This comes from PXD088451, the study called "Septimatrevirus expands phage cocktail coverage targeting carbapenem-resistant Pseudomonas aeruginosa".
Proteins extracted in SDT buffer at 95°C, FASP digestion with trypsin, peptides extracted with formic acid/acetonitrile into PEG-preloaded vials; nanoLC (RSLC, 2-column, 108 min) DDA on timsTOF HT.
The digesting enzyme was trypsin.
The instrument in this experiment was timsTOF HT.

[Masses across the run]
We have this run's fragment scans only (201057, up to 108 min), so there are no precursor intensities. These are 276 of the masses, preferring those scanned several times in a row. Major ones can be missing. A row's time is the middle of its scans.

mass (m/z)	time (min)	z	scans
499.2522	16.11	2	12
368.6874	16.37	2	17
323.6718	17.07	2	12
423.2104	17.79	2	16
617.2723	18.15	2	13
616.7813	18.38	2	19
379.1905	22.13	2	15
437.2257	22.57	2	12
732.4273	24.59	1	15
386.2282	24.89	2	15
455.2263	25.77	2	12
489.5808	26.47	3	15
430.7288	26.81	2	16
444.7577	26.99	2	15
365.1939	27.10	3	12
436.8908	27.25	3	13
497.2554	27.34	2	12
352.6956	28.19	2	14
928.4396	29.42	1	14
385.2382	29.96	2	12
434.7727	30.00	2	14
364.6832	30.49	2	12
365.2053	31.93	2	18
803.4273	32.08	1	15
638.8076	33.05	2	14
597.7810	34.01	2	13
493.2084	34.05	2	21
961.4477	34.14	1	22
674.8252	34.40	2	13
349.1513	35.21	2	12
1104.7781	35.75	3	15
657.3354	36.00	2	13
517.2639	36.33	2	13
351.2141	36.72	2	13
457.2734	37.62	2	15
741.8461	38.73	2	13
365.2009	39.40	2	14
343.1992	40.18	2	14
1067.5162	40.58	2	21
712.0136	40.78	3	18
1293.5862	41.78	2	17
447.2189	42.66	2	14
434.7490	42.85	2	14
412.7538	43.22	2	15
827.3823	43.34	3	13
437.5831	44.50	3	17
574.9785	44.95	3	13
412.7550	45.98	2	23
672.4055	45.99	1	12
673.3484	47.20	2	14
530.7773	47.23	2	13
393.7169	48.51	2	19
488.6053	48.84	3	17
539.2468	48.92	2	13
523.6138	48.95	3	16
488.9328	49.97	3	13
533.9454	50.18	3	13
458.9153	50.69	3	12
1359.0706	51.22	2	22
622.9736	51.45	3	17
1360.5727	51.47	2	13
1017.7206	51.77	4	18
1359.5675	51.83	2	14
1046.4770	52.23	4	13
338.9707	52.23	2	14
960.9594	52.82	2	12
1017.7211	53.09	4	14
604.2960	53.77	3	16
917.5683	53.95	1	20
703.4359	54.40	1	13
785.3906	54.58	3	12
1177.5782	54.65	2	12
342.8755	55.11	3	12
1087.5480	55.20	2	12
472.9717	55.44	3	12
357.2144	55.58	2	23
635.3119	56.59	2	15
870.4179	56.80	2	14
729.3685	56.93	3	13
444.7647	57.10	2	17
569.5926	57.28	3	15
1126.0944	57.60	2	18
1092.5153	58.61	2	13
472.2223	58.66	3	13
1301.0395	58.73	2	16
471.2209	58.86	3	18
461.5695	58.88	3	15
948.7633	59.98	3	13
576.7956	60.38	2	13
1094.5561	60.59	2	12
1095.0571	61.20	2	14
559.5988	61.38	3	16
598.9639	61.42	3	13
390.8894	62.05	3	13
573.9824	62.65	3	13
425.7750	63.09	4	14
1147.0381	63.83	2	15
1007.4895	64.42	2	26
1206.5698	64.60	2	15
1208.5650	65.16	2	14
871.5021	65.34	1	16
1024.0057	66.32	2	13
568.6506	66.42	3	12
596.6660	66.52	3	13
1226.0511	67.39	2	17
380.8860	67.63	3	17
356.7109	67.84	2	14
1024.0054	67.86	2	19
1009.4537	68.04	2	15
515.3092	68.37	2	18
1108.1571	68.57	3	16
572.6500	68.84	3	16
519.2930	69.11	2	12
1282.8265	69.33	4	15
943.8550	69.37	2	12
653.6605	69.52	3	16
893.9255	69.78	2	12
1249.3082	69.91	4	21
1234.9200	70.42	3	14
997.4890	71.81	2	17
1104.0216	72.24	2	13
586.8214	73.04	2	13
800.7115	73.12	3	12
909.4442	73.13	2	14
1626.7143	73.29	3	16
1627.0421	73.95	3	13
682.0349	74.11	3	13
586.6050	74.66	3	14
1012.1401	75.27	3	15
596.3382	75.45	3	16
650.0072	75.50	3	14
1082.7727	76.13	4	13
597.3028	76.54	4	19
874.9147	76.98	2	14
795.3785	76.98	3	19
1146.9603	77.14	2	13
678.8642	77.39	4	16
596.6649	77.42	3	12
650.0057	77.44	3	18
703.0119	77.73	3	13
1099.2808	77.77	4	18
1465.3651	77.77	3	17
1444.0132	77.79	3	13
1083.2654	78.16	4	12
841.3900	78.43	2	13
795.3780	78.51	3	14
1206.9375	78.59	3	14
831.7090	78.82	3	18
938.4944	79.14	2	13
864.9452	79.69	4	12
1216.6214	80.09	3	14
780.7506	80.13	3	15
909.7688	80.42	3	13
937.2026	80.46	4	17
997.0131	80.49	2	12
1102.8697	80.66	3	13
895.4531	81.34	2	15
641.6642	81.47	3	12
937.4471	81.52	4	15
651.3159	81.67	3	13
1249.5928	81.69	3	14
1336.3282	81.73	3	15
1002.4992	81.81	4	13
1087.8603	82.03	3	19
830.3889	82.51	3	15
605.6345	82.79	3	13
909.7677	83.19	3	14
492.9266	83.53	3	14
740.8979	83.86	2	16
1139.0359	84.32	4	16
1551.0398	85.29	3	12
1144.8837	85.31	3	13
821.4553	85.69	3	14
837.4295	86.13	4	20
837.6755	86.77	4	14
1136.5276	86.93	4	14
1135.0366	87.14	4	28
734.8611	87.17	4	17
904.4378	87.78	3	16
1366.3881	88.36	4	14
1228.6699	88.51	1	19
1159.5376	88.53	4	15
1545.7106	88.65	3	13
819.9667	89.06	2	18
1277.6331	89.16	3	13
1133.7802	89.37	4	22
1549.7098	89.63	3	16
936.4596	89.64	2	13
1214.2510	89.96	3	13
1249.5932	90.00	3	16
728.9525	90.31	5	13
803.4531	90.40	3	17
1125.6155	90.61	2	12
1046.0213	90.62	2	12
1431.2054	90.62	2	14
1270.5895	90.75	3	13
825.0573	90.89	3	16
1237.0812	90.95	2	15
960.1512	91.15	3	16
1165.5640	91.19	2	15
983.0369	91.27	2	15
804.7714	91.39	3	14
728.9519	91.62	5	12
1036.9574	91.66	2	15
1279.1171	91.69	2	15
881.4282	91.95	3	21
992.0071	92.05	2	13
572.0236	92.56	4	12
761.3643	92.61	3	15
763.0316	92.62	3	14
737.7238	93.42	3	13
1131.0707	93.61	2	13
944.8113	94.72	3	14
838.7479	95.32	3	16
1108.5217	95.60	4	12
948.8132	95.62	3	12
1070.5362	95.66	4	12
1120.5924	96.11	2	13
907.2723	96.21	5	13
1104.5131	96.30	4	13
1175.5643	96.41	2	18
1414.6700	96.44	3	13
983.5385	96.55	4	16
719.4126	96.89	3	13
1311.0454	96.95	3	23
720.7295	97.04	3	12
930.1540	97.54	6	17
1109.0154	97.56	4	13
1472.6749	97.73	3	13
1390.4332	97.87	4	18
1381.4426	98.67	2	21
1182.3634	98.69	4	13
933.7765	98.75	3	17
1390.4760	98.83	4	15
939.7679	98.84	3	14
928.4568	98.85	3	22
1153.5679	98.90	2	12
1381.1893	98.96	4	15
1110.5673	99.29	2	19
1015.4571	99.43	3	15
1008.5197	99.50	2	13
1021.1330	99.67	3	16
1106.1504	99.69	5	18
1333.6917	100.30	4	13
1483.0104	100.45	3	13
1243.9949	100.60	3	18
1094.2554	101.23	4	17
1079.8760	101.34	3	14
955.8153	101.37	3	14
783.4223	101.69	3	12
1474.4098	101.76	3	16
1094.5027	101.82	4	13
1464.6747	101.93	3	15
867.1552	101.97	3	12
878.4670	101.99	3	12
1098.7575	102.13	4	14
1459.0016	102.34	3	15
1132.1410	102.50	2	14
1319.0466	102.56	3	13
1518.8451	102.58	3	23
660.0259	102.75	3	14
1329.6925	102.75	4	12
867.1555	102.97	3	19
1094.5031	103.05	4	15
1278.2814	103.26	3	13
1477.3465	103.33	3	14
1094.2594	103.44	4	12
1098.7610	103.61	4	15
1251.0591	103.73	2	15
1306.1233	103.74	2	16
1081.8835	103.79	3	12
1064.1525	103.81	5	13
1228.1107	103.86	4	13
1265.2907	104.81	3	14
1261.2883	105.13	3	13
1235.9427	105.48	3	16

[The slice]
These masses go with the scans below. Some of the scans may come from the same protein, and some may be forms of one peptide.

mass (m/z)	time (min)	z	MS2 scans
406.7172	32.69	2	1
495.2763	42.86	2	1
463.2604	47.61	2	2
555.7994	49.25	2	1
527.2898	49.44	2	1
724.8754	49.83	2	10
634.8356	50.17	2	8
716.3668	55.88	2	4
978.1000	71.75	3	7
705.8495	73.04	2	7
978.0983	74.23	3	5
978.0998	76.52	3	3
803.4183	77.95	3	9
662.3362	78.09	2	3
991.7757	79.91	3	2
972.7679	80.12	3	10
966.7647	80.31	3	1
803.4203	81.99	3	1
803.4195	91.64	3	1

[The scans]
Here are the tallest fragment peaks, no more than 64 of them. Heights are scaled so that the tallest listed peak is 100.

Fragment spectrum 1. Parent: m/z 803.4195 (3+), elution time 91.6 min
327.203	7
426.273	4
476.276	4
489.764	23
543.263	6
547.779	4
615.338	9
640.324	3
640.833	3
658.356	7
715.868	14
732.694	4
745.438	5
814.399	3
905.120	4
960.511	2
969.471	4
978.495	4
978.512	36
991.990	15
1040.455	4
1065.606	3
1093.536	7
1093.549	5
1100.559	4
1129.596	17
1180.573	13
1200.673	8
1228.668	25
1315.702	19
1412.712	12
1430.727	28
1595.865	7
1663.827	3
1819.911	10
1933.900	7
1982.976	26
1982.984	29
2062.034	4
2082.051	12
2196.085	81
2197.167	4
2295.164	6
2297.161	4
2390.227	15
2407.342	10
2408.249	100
Suggested sequence: unassigned

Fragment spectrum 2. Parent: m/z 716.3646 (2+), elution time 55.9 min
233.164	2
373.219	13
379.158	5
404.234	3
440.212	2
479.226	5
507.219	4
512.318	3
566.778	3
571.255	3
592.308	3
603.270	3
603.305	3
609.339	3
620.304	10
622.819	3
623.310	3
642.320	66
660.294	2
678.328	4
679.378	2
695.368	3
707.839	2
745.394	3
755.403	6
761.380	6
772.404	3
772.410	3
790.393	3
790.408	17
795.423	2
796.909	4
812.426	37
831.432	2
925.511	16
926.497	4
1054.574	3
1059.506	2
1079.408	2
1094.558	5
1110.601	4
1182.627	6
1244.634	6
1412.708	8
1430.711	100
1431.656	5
Suggested sequence: YSAGQLGLPGDPTR
Assignment confidence: firm
Lower-ranked matches: none
Source protein: Virion protein (A0A6M4B745, Pseudomonas phage Epa15)
Peak identities: 642.320: y6, 812.426: y8, 790.408: b8, 925.511: y9, 373.219: y3, 620.304: b6, 755.403: y7, 479.226: a5, 379.158: b4, 507.219: b5, 592.308: a6, 772.404: b8-18, 1059.506: b11, 660.294: b7-17

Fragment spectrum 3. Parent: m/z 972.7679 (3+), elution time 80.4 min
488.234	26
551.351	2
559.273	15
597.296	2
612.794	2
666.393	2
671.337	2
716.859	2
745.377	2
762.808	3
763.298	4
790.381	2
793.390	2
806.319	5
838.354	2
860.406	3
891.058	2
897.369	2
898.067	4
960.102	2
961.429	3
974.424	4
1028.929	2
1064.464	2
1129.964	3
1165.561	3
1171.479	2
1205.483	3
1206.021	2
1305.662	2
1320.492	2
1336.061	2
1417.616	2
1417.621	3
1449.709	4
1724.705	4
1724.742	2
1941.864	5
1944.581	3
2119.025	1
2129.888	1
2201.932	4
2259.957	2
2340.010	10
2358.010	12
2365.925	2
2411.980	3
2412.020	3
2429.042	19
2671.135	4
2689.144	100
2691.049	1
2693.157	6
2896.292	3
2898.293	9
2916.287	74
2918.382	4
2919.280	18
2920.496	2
Suggested sequence: NLPLIDEHEMLSGFDDDDDSVAPEDK
Assignment confidence: firm
Lower-ranked matches: none
Source protein: Virion protein (A0A6M4B745, Pseudomonas phage Epa15)
Peak identities: 2689.144: y24, 2916.287: precursor, 488.234: y4, 2429.042: b22, 559.273: y5, 2358.010: b21, 2340.010: b21-18, 806.319: y15(2+), 1941.864: b17, 1449.709: b13, 1724.705: y16, 2671.135: y24-18, 1205.483: y11, 860.406: y8, 762.808: y14(2+), 2412.020: b22-17, 1129.964: b20(2+), 1305.662: b11, 2365.925: y21, 745.377: y7, 551.351: b5, 1336.061: y24-18(2+), 790.381: b14-17(2+), 666.393: b6, 1028.929: b18(2+), 1206.021: b22-18(2+), 1320.492: y12

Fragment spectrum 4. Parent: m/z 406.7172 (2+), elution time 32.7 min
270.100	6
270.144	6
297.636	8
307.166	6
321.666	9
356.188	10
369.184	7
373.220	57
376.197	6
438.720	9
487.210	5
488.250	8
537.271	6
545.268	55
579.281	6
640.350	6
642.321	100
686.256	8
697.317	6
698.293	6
Suggested sequence: GLPGDPTR
Assignment confidence: firm
Lower-ranked matches: none
Source protein: Virion protein (A0A6M4B745, Pseudomonas phage Epa15)
Peak identities: 642.321: y6, 373.220: y3, 545.268: y5, 356.188: y3-17, 321.666: y6(2+), 488.250: y4, 537.271: b6

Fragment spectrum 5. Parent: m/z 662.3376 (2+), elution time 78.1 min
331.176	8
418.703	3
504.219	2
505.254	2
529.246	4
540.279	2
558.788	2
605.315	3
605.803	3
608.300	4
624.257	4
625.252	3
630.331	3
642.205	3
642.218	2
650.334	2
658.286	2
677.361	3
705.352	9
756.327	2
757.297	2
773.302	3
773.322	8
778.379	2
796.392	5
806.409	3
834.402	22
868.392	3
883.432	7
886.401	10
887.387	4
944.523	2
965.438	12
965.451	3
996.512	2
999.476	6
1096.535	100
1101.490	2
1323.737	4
Suggested sequence: NLPLIDEHEML
Assignment confidence: firm
Lower-ranked matches: none
Source protein: Virion protein (A0A6M4B745, Pseudomonas phage Epa15)
Peak identities: 1096.535: y9, 886.401: y7, 773.322: y6, 999.476: y8, 529.246: y4, 605.315: y10(2+), 868.392: y7-18, 658.286: y5

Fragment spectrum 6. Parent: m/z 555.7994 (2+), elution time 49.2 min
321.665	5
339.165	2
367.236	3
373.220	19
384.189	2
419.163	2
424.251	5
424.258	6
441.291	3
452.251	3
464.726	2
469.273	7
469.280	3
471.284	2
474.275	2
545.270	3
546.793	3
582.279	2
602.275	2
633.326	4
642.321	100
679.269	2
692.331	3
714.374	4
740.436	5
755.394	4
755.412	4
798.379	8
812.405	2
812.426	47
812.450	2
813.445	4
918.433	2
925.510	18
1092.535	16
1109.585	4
Compared with scan 4, this peptide measures about 298.16 Da heavier. Recurring here: that scan's y3, y5, y6 and y6(2+).
Suggested sequence: GQLGLPGDPTR
Assignment confidence: firm
Lower-ranked matches: none
Source protein: Virion protein (A0A6M4B745, Pseudomonas phage Epa15)
Peak identities: 642.321: y6, 812.426: y8, 373.220: y3, 925.510: y9, 321.665: y6(2+), 755.412: y7, 452.251: b5-17, 469.280: b5, 545.270: y5, 546.793: precursor-18(2+), 339.165: b4-17

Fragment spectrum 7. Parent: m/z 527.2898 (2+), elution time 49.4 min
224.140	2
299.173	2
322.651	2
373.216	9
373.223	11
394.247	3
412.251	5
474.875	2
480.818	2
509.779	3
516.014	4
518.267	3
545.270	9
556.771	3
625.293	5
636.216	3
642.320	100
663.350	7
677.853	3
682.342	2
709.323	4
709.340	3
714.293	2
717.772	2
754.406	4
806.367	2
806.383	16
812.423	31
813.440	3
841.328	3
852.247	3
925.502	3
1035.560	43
Against scan 6, the neutral mass is about 57.02 Da lighter. The peaks in common include scan 6's y3, y5, y6, y8 and y9. Shifted by that mass: that scan's b5 to 412.251 (b4 here).
Suggested sequence: QLGLPGDPTR
Assignment confidence: firm
Lower-ranked matches: none
Source protein: Virion protein (A0A6M4B745, Pseudomonas phage Epa15)
Peak identities: 642.320: y6, 812.423: y8, 373.223: y3, 545.270: y5, 663.350: b7-18, 625.293: y6-17, 412.251: b4, 394.247: b4-18, 925.502: y9, 299.173: b3, 224.140: b2-18

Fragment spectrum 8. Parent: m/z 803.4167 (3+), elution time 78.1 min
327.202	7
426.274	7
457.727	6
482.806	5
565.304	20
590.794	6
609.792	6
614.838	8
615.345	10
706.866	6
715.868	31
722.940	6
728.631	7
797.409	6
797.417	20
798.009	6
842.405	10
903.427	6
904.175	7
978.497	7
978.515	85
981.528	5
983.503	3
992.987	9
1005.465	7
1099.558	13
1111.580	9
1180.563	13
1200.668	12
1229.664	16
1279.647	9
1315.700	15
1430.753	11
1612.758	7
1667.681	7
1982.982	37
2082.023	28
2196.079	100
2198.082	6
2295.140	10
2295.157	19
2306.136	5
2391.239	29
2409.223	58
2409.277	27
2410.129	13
Suggested sequence: IVNVYRPESAVSDPD[+14.0157]YIESLK
Assignment confidence: speculative
Lower-ranked matches: IVNVYRPESAVSDPDYIE[+14.0157]SLK, speculative
Source protein: Virion protein (A0A6M4B745, Pseudomonas phage Epa15), if the peptide is right
Peak identities for the first candidate: 2196.079: y19, 978.515: y8, 1982.982: y17, 715.868: b13(2+), 2082.023: y18, 565.304: b10(2+), 2295.157: y20, 1315.700: b12, 1180.563: y10, 1430.753: b13, 615.345: b11(2+) iso1, 1111.580: b10-18, 1279.647: y11, 614.838: b11(2+), 327.202: b3, 426.274: b4, 797.409: precursor-18(3+), 590.794: y10(2+), 706.866: b13-18(2+)

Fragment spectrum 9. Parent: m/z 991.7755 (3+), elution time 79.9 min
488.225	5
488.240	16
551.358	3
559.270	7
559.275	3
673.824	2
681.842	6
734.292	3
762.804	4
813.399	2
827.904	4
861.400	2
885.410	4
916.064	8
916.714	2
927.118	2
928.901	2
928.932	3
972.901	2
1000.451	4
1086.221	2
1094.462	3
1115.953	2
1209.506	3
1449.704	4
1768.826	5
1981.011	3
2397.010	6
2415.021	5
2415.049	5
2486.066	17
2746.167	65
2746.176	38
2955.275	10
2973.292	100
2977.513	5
Suggested sequence: NLPLIDEH[+57.0215]EMLSGFDDDDDSVAPEDK
Assignment confidence: speculative
Lower-ranked matches: NLPLIDEHEM[+57.0215]LSGFDDDDDSVAPEDK, speculative
Source protein: Virion protein (A0A6M4B745, Pseudomonas phage Epa15), if the peptide is right
Peak identities for the first candidate: 2973.292: precursor, 2746.167: y24, 2486.066: b22, 488.240: y4, 916.064: y24(3+), 559.270: y5, 681.842: b11(2+), 2397.010: b21-18, 1768.826: b15, 2415.021: b21, 1449.704: b12, 762.804: y14(2+), 551.358: b5, 734.292: y13(2+)

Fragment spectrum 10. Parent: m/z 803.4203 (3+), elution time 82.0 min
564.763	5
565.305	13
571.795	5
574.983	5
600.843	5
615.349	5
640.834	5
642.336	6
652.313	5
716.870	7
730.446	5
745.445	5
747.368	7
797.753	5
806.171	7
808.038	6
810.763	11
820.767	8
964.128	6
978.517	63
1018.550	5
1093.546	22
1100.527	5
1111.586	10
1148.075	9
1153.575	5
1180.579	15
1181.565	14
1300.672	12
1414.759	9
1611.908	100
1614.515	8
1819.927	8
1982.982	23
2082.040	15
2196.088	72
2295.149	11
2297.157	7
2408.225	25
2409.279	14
Suggested sequence: unassigned

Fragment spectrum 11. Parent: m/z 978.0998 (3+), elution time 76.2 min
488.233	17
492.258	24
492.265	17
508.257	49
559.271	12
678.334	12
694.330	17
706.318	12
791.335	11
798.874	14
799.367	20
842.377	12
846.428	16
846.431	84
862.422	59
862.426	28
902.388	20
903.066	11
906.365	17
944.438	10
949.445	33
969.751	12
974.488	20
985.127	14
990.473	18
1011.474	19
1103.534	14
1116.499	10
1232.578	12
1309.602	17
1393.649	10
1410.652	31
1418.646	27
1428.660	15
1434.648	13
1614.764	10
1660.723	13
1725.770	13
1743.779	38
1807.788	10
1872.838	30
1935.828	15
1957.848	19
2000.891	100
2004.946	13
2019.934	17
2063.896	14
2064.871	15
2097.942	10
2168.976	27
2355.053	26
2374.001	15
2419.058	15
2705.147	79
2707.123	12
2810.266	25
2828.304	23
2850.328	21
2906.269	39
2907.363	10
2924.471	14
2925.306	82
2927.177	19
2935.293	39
Suggested sequence: NLPLIDEHEM[+15.9949]LSGFDDDDDSVAPEDK
Assignment confidence: speculative
Lower-ranked matches: none
Source protein: Virion protein (A0A6M4B745, Pseudomonas phage Epa15), if the peptide is right
Peak identities: 2705.147: y24, 902.388: y24(3+), 1957.848: b17, 488.233: y4, 2374.001: b21, 559.271: y5

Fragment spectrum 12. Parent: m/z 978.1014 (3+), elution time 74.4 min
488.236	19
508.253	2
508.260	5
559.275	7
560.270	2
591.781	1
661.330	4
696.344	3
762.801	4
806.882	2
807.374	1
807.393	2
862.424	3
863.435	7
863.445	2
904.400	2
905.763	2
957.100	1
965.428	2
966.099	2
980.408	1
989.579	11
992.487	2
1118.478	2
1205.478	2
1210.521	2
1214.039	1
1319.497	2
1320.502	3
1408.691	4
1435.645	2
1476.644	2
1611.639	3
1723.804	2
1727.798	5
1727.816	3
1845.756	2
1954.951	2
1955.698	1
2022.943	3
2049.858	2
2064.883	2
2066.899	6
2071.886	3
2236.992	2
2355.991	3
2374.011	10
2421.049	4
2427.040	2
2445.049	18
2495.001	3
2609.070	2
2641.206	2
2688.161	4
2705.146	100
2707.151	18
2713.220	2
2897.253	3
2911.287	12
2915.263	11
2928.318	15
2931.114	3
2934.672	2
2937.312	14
Relative to scan 3, the neutral mass is about 16.00 Da heavier. The peaks in common include that scan's y4, y5, y11, y12 and y14(2+). Moved by the same mass: scan 3's b21 to 2374.011, b22 to 2445.049, y24 to 2705.146.
Suggested sequence: NLPLIDEHEM[+15.9949]LSGFDDDDDSVAPEDK
Assignment confidence: good
Lower-ranked matches: none
Source protein: Virion protein (A0A6M4B745, Pseudomonas phage Epa15)
Peak identities: 2705.146: y24, 488.236: y4, 2445.049: b22, 2374.011: b21, 559.275: y5, 1727.798: b15, 2688.161: y24-17, 1408.691: b12, 762.801: y14(2+), 661.330: b11(2+), 1611.639: y15, 2495.001: y22, 2355.991: b21-18, 1320.502: y12, 806.882: b14(2+), 1205.478: y11, 2427.040: b22-18, 1214.039: b22-18(2+)

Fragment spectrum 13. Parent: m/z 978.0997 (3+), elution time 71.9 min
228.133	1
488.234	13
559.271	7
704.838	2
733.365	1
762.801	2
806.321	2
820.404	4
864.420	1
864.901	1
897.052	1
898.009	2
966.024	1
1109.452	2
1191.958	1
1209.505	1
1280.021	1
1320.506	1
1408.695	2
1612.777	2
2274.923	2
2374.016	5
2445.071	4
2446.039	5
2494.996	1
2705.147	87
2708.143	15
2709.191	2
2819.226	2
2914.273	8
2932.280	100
The same precursor as scan 12, but 2 min earlier. Recurring here: that scan's b21, b22, y4, y5, y12, y14(2+), y22 and y24.
Suggested sequence: NLPLIDEHEM[+15.9949]LSGFDDDDDSVAPEDK
Assignment confidence: good
Lower-ranked matches: none
Source protein: Virion protein (A0A6M4B745, Pseudomonas phage Epa15)
Peak identities: 2932.280: precursor, 2705.147: y24, 488.234: y4, 559.271: y5, 2374.016: b21, 2445.071: b22, 2274.923: b20, 1408.695: b12, 806.321: y15(2+), 704.838: b12(2+), 1612.777: b14, 762.801: y14(2+), 2494.996: y22, 733.365: b13(2+), 1320.506: y12, 228.133: b2

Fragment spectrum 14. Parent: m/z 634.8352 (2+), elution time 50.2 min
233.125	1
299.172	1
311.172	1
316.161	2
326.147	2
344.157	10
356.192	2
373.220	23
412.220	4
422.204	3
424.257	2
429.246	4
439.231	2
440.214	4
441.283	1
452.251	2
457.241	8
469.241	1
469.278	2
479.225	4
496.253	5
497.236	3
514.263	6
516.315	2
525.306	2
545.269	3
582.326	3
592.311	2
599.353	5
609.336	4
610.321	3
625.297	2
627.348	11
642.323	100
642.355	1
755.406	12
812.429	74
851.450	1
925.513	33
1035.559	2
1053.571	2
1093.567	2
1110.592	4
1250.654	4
Compared with scan 6, this peptide measures about 158.07 Da heavier. Shared peaks include scan 6's y3, y5, y6, y7, y8 and y9. Moved by the same mass: that scan's b5 to 627.348 (b7 here).
Suggested sequence: SAGQLGLPGDPTR
Assignment confidence: firm
Lower-ranked matches: none
Source protein: Virion protein (A0A6M4B745, Pseudomonas phage Epa15)
Peak identities: 642.323: y6, 812.429: y8, 925.513: y9, 373.220: y3, 755.406: y7, 627.348: b7, 344.157: b4, 457.241: b5, 514.263: b6, 599.353: a7, 496.253: b6-18, 429.246: a5, 1110.592: y11, 609.336: b7-18, 440.214: b5-17, 610.321: b7-17, 545.269: y5, 497.236: b6-17, 439.231: b5-18, 356.192: y3-17, 1035.559: y10-18, 1053.571: y10, 1093.567: y11-17, 625.297: y6-17, 326.147: b4-18, 316.161: a4, 299.172: internal GQL

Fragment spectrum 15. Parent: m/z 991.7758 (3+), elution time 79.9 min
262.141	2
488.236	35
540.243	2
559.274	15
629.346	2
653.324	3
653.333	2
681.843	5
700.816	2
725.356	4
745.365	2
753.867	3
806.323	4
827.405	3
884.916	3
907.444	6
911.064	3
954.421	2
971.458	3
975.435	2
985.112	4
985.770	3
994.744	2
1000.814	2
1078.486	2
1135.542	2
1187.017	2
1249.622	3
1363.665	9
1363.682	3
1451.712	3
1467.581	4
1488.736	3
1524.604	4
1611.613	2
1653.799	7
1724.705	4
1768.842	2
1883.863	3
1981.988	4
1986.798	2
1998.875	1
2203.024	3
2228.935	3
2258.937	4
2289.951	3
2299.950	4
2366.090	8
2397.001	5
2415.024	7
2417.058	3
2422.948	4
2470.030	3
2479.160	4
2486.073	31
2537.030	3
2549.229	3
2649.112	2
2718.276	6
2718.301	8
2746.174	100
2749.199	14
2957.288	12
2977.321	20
Suggested sequence: NLPLIDEH[+57.0215]EMLSGFDDDDDSVAPEDK
Assignment confidence: tentative
Lower-ranked matches: NLPLIDEHEM[+57.0215]LSGFDDDDDSVAPEDK, speculative; NLPLIDEHE[+57.0215]MLSGFDDDDDSVAPEDK, speculative; NLPLIDE[+57.0215]HEMLSGFDDDDDSVAPEDK, speculative
Source protein: Virion protein (A0A6M4B745, Pseudomonas phage Epa15), if the peptide is right
Peak identities for the first candidate: 2746.174: y24, 488.236: y4, 2486.073: b22, 559.274: y5, 2415.024: b21, 1653.799: b14, 2397.001: b21-18, 681.843: b11(2+), 2422.948: y21, 1524.604: y14, 725.356: b12(2+), 806.323: y15(2+), 1467.581: y13, 1724.705: y16, 827.405: b14(2+), 2228.935: b19, 985.770: precursor-18(3+), 753.867: b13(2+), 1883.863: b16, 1488.736: b13-18, 884.916: b15(2+), 1768.842: b15, 745.365: y7, 2649.112: y23, 262.141: y2, 975.435: y9, 1611.613: y15, 1998.875: b17

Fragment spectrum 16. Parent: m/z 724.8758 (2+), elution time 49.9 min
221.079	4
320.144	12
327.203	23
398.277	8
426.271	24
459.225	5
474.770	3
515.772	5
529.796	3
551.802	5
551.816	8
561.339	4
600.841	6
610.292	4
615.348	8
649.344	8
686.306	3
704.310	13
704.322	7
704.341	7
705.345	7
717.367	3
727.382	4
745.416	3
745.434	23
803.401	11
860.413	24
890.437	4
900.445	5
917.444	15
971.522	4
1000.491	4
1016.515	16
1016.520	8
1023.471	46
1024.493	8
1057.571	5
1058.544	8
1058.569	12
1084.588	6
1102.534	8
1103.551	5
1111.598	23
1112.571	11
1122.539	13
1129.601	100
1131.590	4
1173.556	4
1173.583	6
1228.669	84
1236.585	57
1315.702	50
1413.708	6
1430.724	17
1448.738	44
Suggested sequence: IVNVYRPESAVSD
Assignment confidence: firm
Lower-ranked matches: none
Source protein: Virion protein (A0A6M4B745, Pseudomonas phage Epa15)
Peak identities: 1129.601: b10, 1228.669: b11, 1236.585: y11, 1315.702: b12, 1023.471: y9, 1448.738: precursor, 426.271: b4, 860.413: y8, 327.203: b3, 745.434: b6, 1111.598: b10-18, 1122.539: y10, 704.310: y7, 320.144: y3, 1058.569: b9, 1112.571: b10-17, 649.344: b12-18(2+), 398.277: a4, 971.522: b8, 221.079: y2, 686.306: y7-18

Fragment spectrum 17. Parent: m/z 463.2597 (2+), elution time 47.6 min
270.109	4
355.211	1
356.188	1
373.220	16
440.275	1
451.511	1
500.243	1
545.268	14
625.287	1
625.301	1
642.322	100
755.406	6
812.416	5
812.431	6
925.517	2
Against scan 4, the neutral mass is about 113.09 Da heavier. Recurring here: scan 4's y3, y5 and y6.
Suggested sequence: LGLPGDPTR
Assignment confidence: firm
Lower-ranked matches: none
Source protein: Virion protein (A0A6M4B745, Pseudomonas phage Epa15)
Peak identities: 642.322: y6, 373.220: y3, 545.268: y5, 755.406: y7, 812.431: y8, 270.109: internal PGD, 925.517: precursor, 355.211: y3-18, 625.301: y6-17

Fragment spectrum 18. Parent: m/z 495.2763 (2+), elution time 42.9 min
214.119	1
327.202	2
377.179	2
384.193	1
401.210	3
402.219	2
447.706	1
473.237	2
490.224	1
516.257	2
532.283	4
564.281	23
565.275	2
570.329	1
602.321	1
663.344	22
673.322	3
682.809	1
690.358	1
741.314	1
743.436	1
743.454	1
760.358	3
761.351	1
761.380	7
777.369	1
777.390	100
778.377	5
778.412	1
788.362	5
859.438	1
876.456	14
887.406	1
Compared with scan 16, this peptide measures about 459.20 Da lighter. Shared peaks include scan 16's b3. Shifted by that mass: that scan's y8 to 401.210 (y3 here), y9 to 564.281 (y4 here), y10 to 663.344 (y5 here), y11 to 777.390 (y6 here).
Suggested sequence: IVNVYRPE
Assignment confidence: firm
Lower-ranked matches: none
Source protein: Virion protein (A0A6M4B745, Pseudomonas phage Epa15)
Peak identities: 777.390: y6, 564.281: y4, 663.344: y5, 876.456: y7, 760.358: y6-17, 401.210: y3, 377.179: internal NVY, 327.202: b3, 859.438: y7-17, 384.193: y3-17, 214.119: internal VN

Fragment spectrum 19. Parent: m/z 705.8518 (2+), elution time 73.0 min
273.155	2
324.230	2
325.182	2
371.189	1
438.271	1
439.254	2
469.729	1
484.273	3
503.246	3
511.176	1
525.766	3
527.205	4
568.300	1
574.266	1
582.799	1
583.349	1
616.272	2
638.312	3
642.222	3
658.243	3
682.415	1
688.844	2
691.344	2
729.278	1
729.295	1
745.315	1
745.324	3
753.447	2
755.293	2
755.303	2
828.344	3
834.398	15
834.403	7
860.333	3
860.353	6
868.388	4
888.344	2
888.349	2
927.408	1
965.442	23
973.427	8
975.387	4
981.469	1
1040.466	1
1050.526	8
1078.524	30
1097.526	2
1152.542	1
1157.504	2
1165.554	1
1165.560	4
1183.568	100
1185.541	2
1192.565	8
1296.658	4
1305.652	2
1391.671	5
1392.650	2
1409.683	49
Compared with scan 5, the neutral mass is about 87.03 Da heavier. Shifted by that mass: scan 5's y4 to 616.272 (y5 here), y5 to 745.315 (y6 here), y6 to 860.353 (y7 here), y7 to 973.427 (y8 here), y9 to 1183.568 (y10 here).
Suggested sequence: NLPLIDEHEMLS
Assignment confidence: firm
Lower-ranked matches: none
Source protein: Virion protein (A0A6M4B745, Pseudomonas phage Epa15)
Peak identities: 1183.568: y10, 973.427: y8, 1192.565: b10, 860.353: y7, 1296.658: y11, 439.254: internal PLID, 616.272: y5, 325.182: b3, 324.230: internal LPL, 1305.652: b11, 511.176: internal DEHE, 438.271: b4, 745.315: y6, 568.300: internal PLIDE, 1165.554: y10-18

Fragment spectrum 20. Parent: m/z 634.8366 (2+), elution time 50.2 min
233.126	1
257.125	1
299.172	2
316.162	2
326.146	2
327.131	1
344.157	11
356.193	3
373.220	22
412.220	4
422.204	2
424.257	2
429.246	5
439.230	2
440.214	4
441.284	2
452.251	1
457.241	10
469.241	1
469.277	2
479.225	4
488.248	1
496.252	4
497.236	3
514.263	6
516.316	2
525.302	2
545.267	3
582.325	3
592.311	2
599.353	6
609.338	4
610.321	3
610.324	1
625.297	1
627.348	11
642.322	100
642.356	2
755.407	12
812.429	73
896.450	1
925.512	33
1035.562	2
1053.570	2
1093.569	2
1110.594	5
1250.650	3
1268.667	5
Same precursor as scan 14 and at about the same time. The peaks in common include that scan's y3, y5, y6, y7, y8, y9, y10 and y11.
Suggested sequence: SAGQLGLPGDPTR
Assignment confidence: firm
Lower-ranked matches: none
Source protein: Virion protein (A0A6M4B745, Pseudomonas phage Epa15)
Peak identities: 642.322: y6, 812.429: y8, 925.512: y9, 373.220: y3, 755.407: y7, 627.348: b7, 344.157: b4, 457.241: b5, 599.353: a7, 514.263: b6, 1268.667: precursor, 429.246: a5, 1110.594: y11, 440.214: b5-17, 496.252: b6-18, 609.338: b7-18, 356.193: y3-17, 497.236: b6-17, 610.321: b7-17, 545.267: y5, 1053.570: y10, 439.230: b5-18, 1035.562: y10-18, 326.146: b4-18, 1093.569: y11-17, 299.172: internal GQL, 316.162: a4, 625.297: y6-17, 488.248: y4, 896.450: b10, 327.131: b4-17, 257.125: internal AGQ

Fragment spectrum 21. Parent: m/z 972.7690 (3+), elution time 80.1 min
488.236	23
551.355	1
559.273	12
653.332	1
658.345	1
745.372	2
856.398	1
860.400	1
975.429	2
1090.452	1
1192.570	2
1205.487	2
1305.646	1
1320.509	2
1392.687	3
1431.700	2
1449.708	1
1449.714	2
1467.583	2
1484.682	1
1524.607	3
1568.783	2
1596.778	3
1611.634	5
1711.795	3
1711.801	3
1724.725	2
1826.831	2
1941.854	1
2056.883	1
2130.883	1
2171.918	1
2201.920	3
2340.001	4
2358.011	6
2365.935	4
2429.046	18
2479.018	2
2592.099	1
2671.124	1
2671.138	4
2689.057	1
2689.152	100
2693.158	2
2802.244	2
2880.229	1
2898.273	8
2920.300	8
The same precursor as scan 3 and at about the same time. The peaks in common include that scan's y5, y7, y8, y11, y12, y16, y21 and y24.
Suggested sequence: NLPLIDEHEMLSGFDDDDDSVAPEDK
Assignment confidence: firm
Lower-ranked matches: none
Source protein: Virion protein (A0A6M4B745, Pseudomonas phage Epa15)
Peak identities: 2689.152: y24, 488.236: y4, 2429.046: b22, 559.273: y5, 2358.011: b21, 1611.634: y15, 2671.138: y24-18, 2340.001: b21-18, 2365.935: y21, 1711.801: b15, 1596.778: b14, 1524.607: y14, 1392.687: b12, 1826.831: b16, 1724.725: y16, 1320.509: y12, 1568.783: a14, 745.372: y7, 2802.244: y25, 1205.487: y11, 1467.583: y13, 2479.018: y22, 1431.700: b13-18, 1192.570: b10, 975.429: y9, 1941.854: b17, 2171.918: b19, 2056.883: b18, 1090.452: y10, 856.398: b15(2+), 860.400: y8, 1305.646: b11, 653.332: b11(2+), 551.355: b5, 1449.708: b13, 658.345: y6, 2592.099: y23

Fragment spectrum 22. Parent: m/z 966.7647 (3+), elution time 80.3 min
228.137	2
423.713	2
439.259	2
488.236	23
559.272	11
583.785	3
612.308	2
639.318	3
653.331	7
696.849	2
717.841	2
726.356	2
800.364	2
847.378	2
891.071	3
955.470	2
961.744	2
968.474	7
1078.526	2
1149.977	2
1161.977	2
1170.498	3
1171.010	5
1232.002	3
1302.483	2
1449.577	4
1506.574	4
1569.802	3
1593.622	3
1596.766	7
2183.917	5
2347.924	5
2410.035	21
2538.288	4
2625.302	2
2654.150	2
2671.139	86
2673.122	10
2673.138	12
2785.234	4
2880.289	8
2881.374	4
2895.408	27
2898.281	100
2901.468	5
Suggested sequence: NLPLIDEHEMLSGFD[-18.0106]DDDDSVAPEDK
Assignment confidence: speculative
Lower-ranked matches: NLPLIDEHEMLSGFDDD[-18.0106]DDSVAPEDK, speculative; NLPLIDEHEMLSGFDDDD[-18.0106]DSVAPEDK, speculative; NLPLIDEHEMLSGFDDDDD[-18.0106]SVAPEDK, speculative
Source protein: Virion protein (A0A6M4B745, Pseudomonas phage Epa15), if the peptide is right
Peak identities for the first candidate: 2898.281: precursor, 2671.139: y24, 488.236: y4, 559.272: y5, 1596.766: b14, 653.331: b11(2+), 1171.010: b21(2+) iso1, 2347.924: y21, 1506.574: y14, 1449.577: y13, 1170.498: b21(2+), 1593.622: y15, 2654.150: y24-17, 1302.483: y12, 439.259: internal PLID, 1161.977: b21-17(2+), 228.137: b2, 696.849: b12(2+)

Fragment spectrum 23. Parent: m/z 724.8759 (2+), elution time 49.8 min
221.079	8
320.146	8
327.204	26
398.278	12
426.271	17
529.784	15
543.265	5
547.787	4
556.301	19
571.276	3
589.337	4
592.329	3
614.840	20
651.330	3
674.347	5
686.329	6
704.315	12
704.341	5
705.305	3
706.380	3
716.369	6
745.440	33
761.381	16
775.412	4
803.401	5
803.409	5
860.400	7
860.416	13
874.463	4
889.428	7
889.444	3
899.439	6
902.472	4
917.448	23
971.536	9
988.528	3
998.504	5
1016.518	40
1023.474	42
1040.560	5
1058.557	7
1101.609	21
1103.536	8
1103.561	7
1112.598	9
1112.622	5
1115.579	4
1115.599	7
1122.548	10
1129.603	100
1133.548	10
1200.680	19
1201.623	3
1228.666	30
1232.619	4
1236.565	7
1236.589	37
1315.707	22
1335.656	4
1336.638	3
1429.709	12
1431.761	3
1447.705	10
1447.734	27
Same precursor as scan 16 and at about the same time. The peaks in common include that scan's b12, y2, y3, y7, y8, y9, y10 and y11.
Suggested sequence: IVNVYRPESAVSD
Assignment confidence: firm
Lower-ranked matches: none
Source protein: Virion protein (A0A6M4B745, Pseudomonas phage Epa15)
Peak identities: 1129.603: b10, 1023.474: y9, 1236.589: y11, 745.440: b6, 1228.666: b11, 327.204: b3, 1315.707: b12, 1101.609: a10, 614.840: b11(2+), 1200.680: a11, 556.301: b10-18(2+), 426.271: b4, 529.784: b9(2+), 860.416: y8, 398.278: a4, 704.315: y7, 1122.548: y10, 971.536: b8, 221.079: y2, 320.146: y3, 1058.557: b9, 716.369: precursor-17(2+), 1040.560: b9-18, 589.337: b5, 1335.656: y12, 571.276: internal PESAVS

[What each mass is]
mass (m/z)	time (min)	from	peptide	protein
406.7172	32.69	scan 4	GLPGDPTR	Virion protein (A0A6M4B745)
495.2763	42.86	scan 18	IVNVYRPE	Virion protein (A0A6M4B745)
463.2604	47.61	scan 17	LGLPGDPTR	Virion protein (A0A6M4B745)
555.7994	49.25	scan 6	GQLGLPGDPTR	Virion protein (A0A6M4B745)
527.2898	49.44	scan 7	QLGLPGDPTR	Virion protein (A0A6M4B745)
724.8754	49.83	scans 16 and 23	IVNVYRPESAVSD	Virion protein (A0A6M4B745)
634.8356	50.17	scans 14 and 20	SAGQLGLPGDPTR	Virion protein (A0A6M4B745)
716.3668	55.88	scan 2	YSAGQLGLPGDPTR	Virion protein (A0A6M4B745)
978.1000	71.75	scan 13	NLPLIDEHEM[+15.9949]LSGFDDDDDSVAPEDK	Virion protein (A0A6M4B745)
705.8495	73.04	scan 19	NLPLIDEHEMLS	Virion protein (A0A6M4B745)
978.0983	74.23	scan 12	NLPLIDEHEM[+15.9949]LSGFDDDDDSVAPEDK	Virion protein (A0A6M4B745)
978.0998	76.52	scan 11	NLPLIDEHEM[+15.9949]LSGFDDDDDSVAPEDK (only a guess)	Virion protein (A0A6M4B745), if the peptide is right
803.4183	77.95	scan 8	IVNVYRPESAVSDPD[+14.0157]YIESLK (only a guess)	Virion protein (A0A6M4B745), if the peptide is right
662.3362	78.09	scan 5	NLPLIDEHEML	Virion protein (A0A6M4B745)
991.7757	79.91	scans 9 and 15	NLPLIDEH[+57.0215]EMLSGFDDDDDSVAPEDK (only a guess)	Virion protein (A0A6M4B745), if the peptide is right
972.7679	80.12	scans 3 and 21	NLPLIDEHEMLSGFDDDDDSVAPEDK	Virion protein (A0A6M4B745)
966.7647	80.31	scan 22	NLPLIDEHEMLSGFD[-18.0106]DDDDSVAPEDK (only a guess)	Virion protein (A0A6M4B745), if the peptide is right
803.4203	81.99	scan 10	unknown	-
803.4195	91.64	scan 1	unknown	-

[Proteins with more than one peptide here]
- Scans 2, 3, 4, 5, 6, 7, 12, 13, 14, 16, 17, 18, 19, 20, 21 and 23: 11 peptides of Virion protein (A0A6M4B745, Pseudomonas phage Epa15). These scans cover residues 29-55 and 64-89 of its 477 residues. Scans 8, 9, 11, 15 and 22 may belong here too.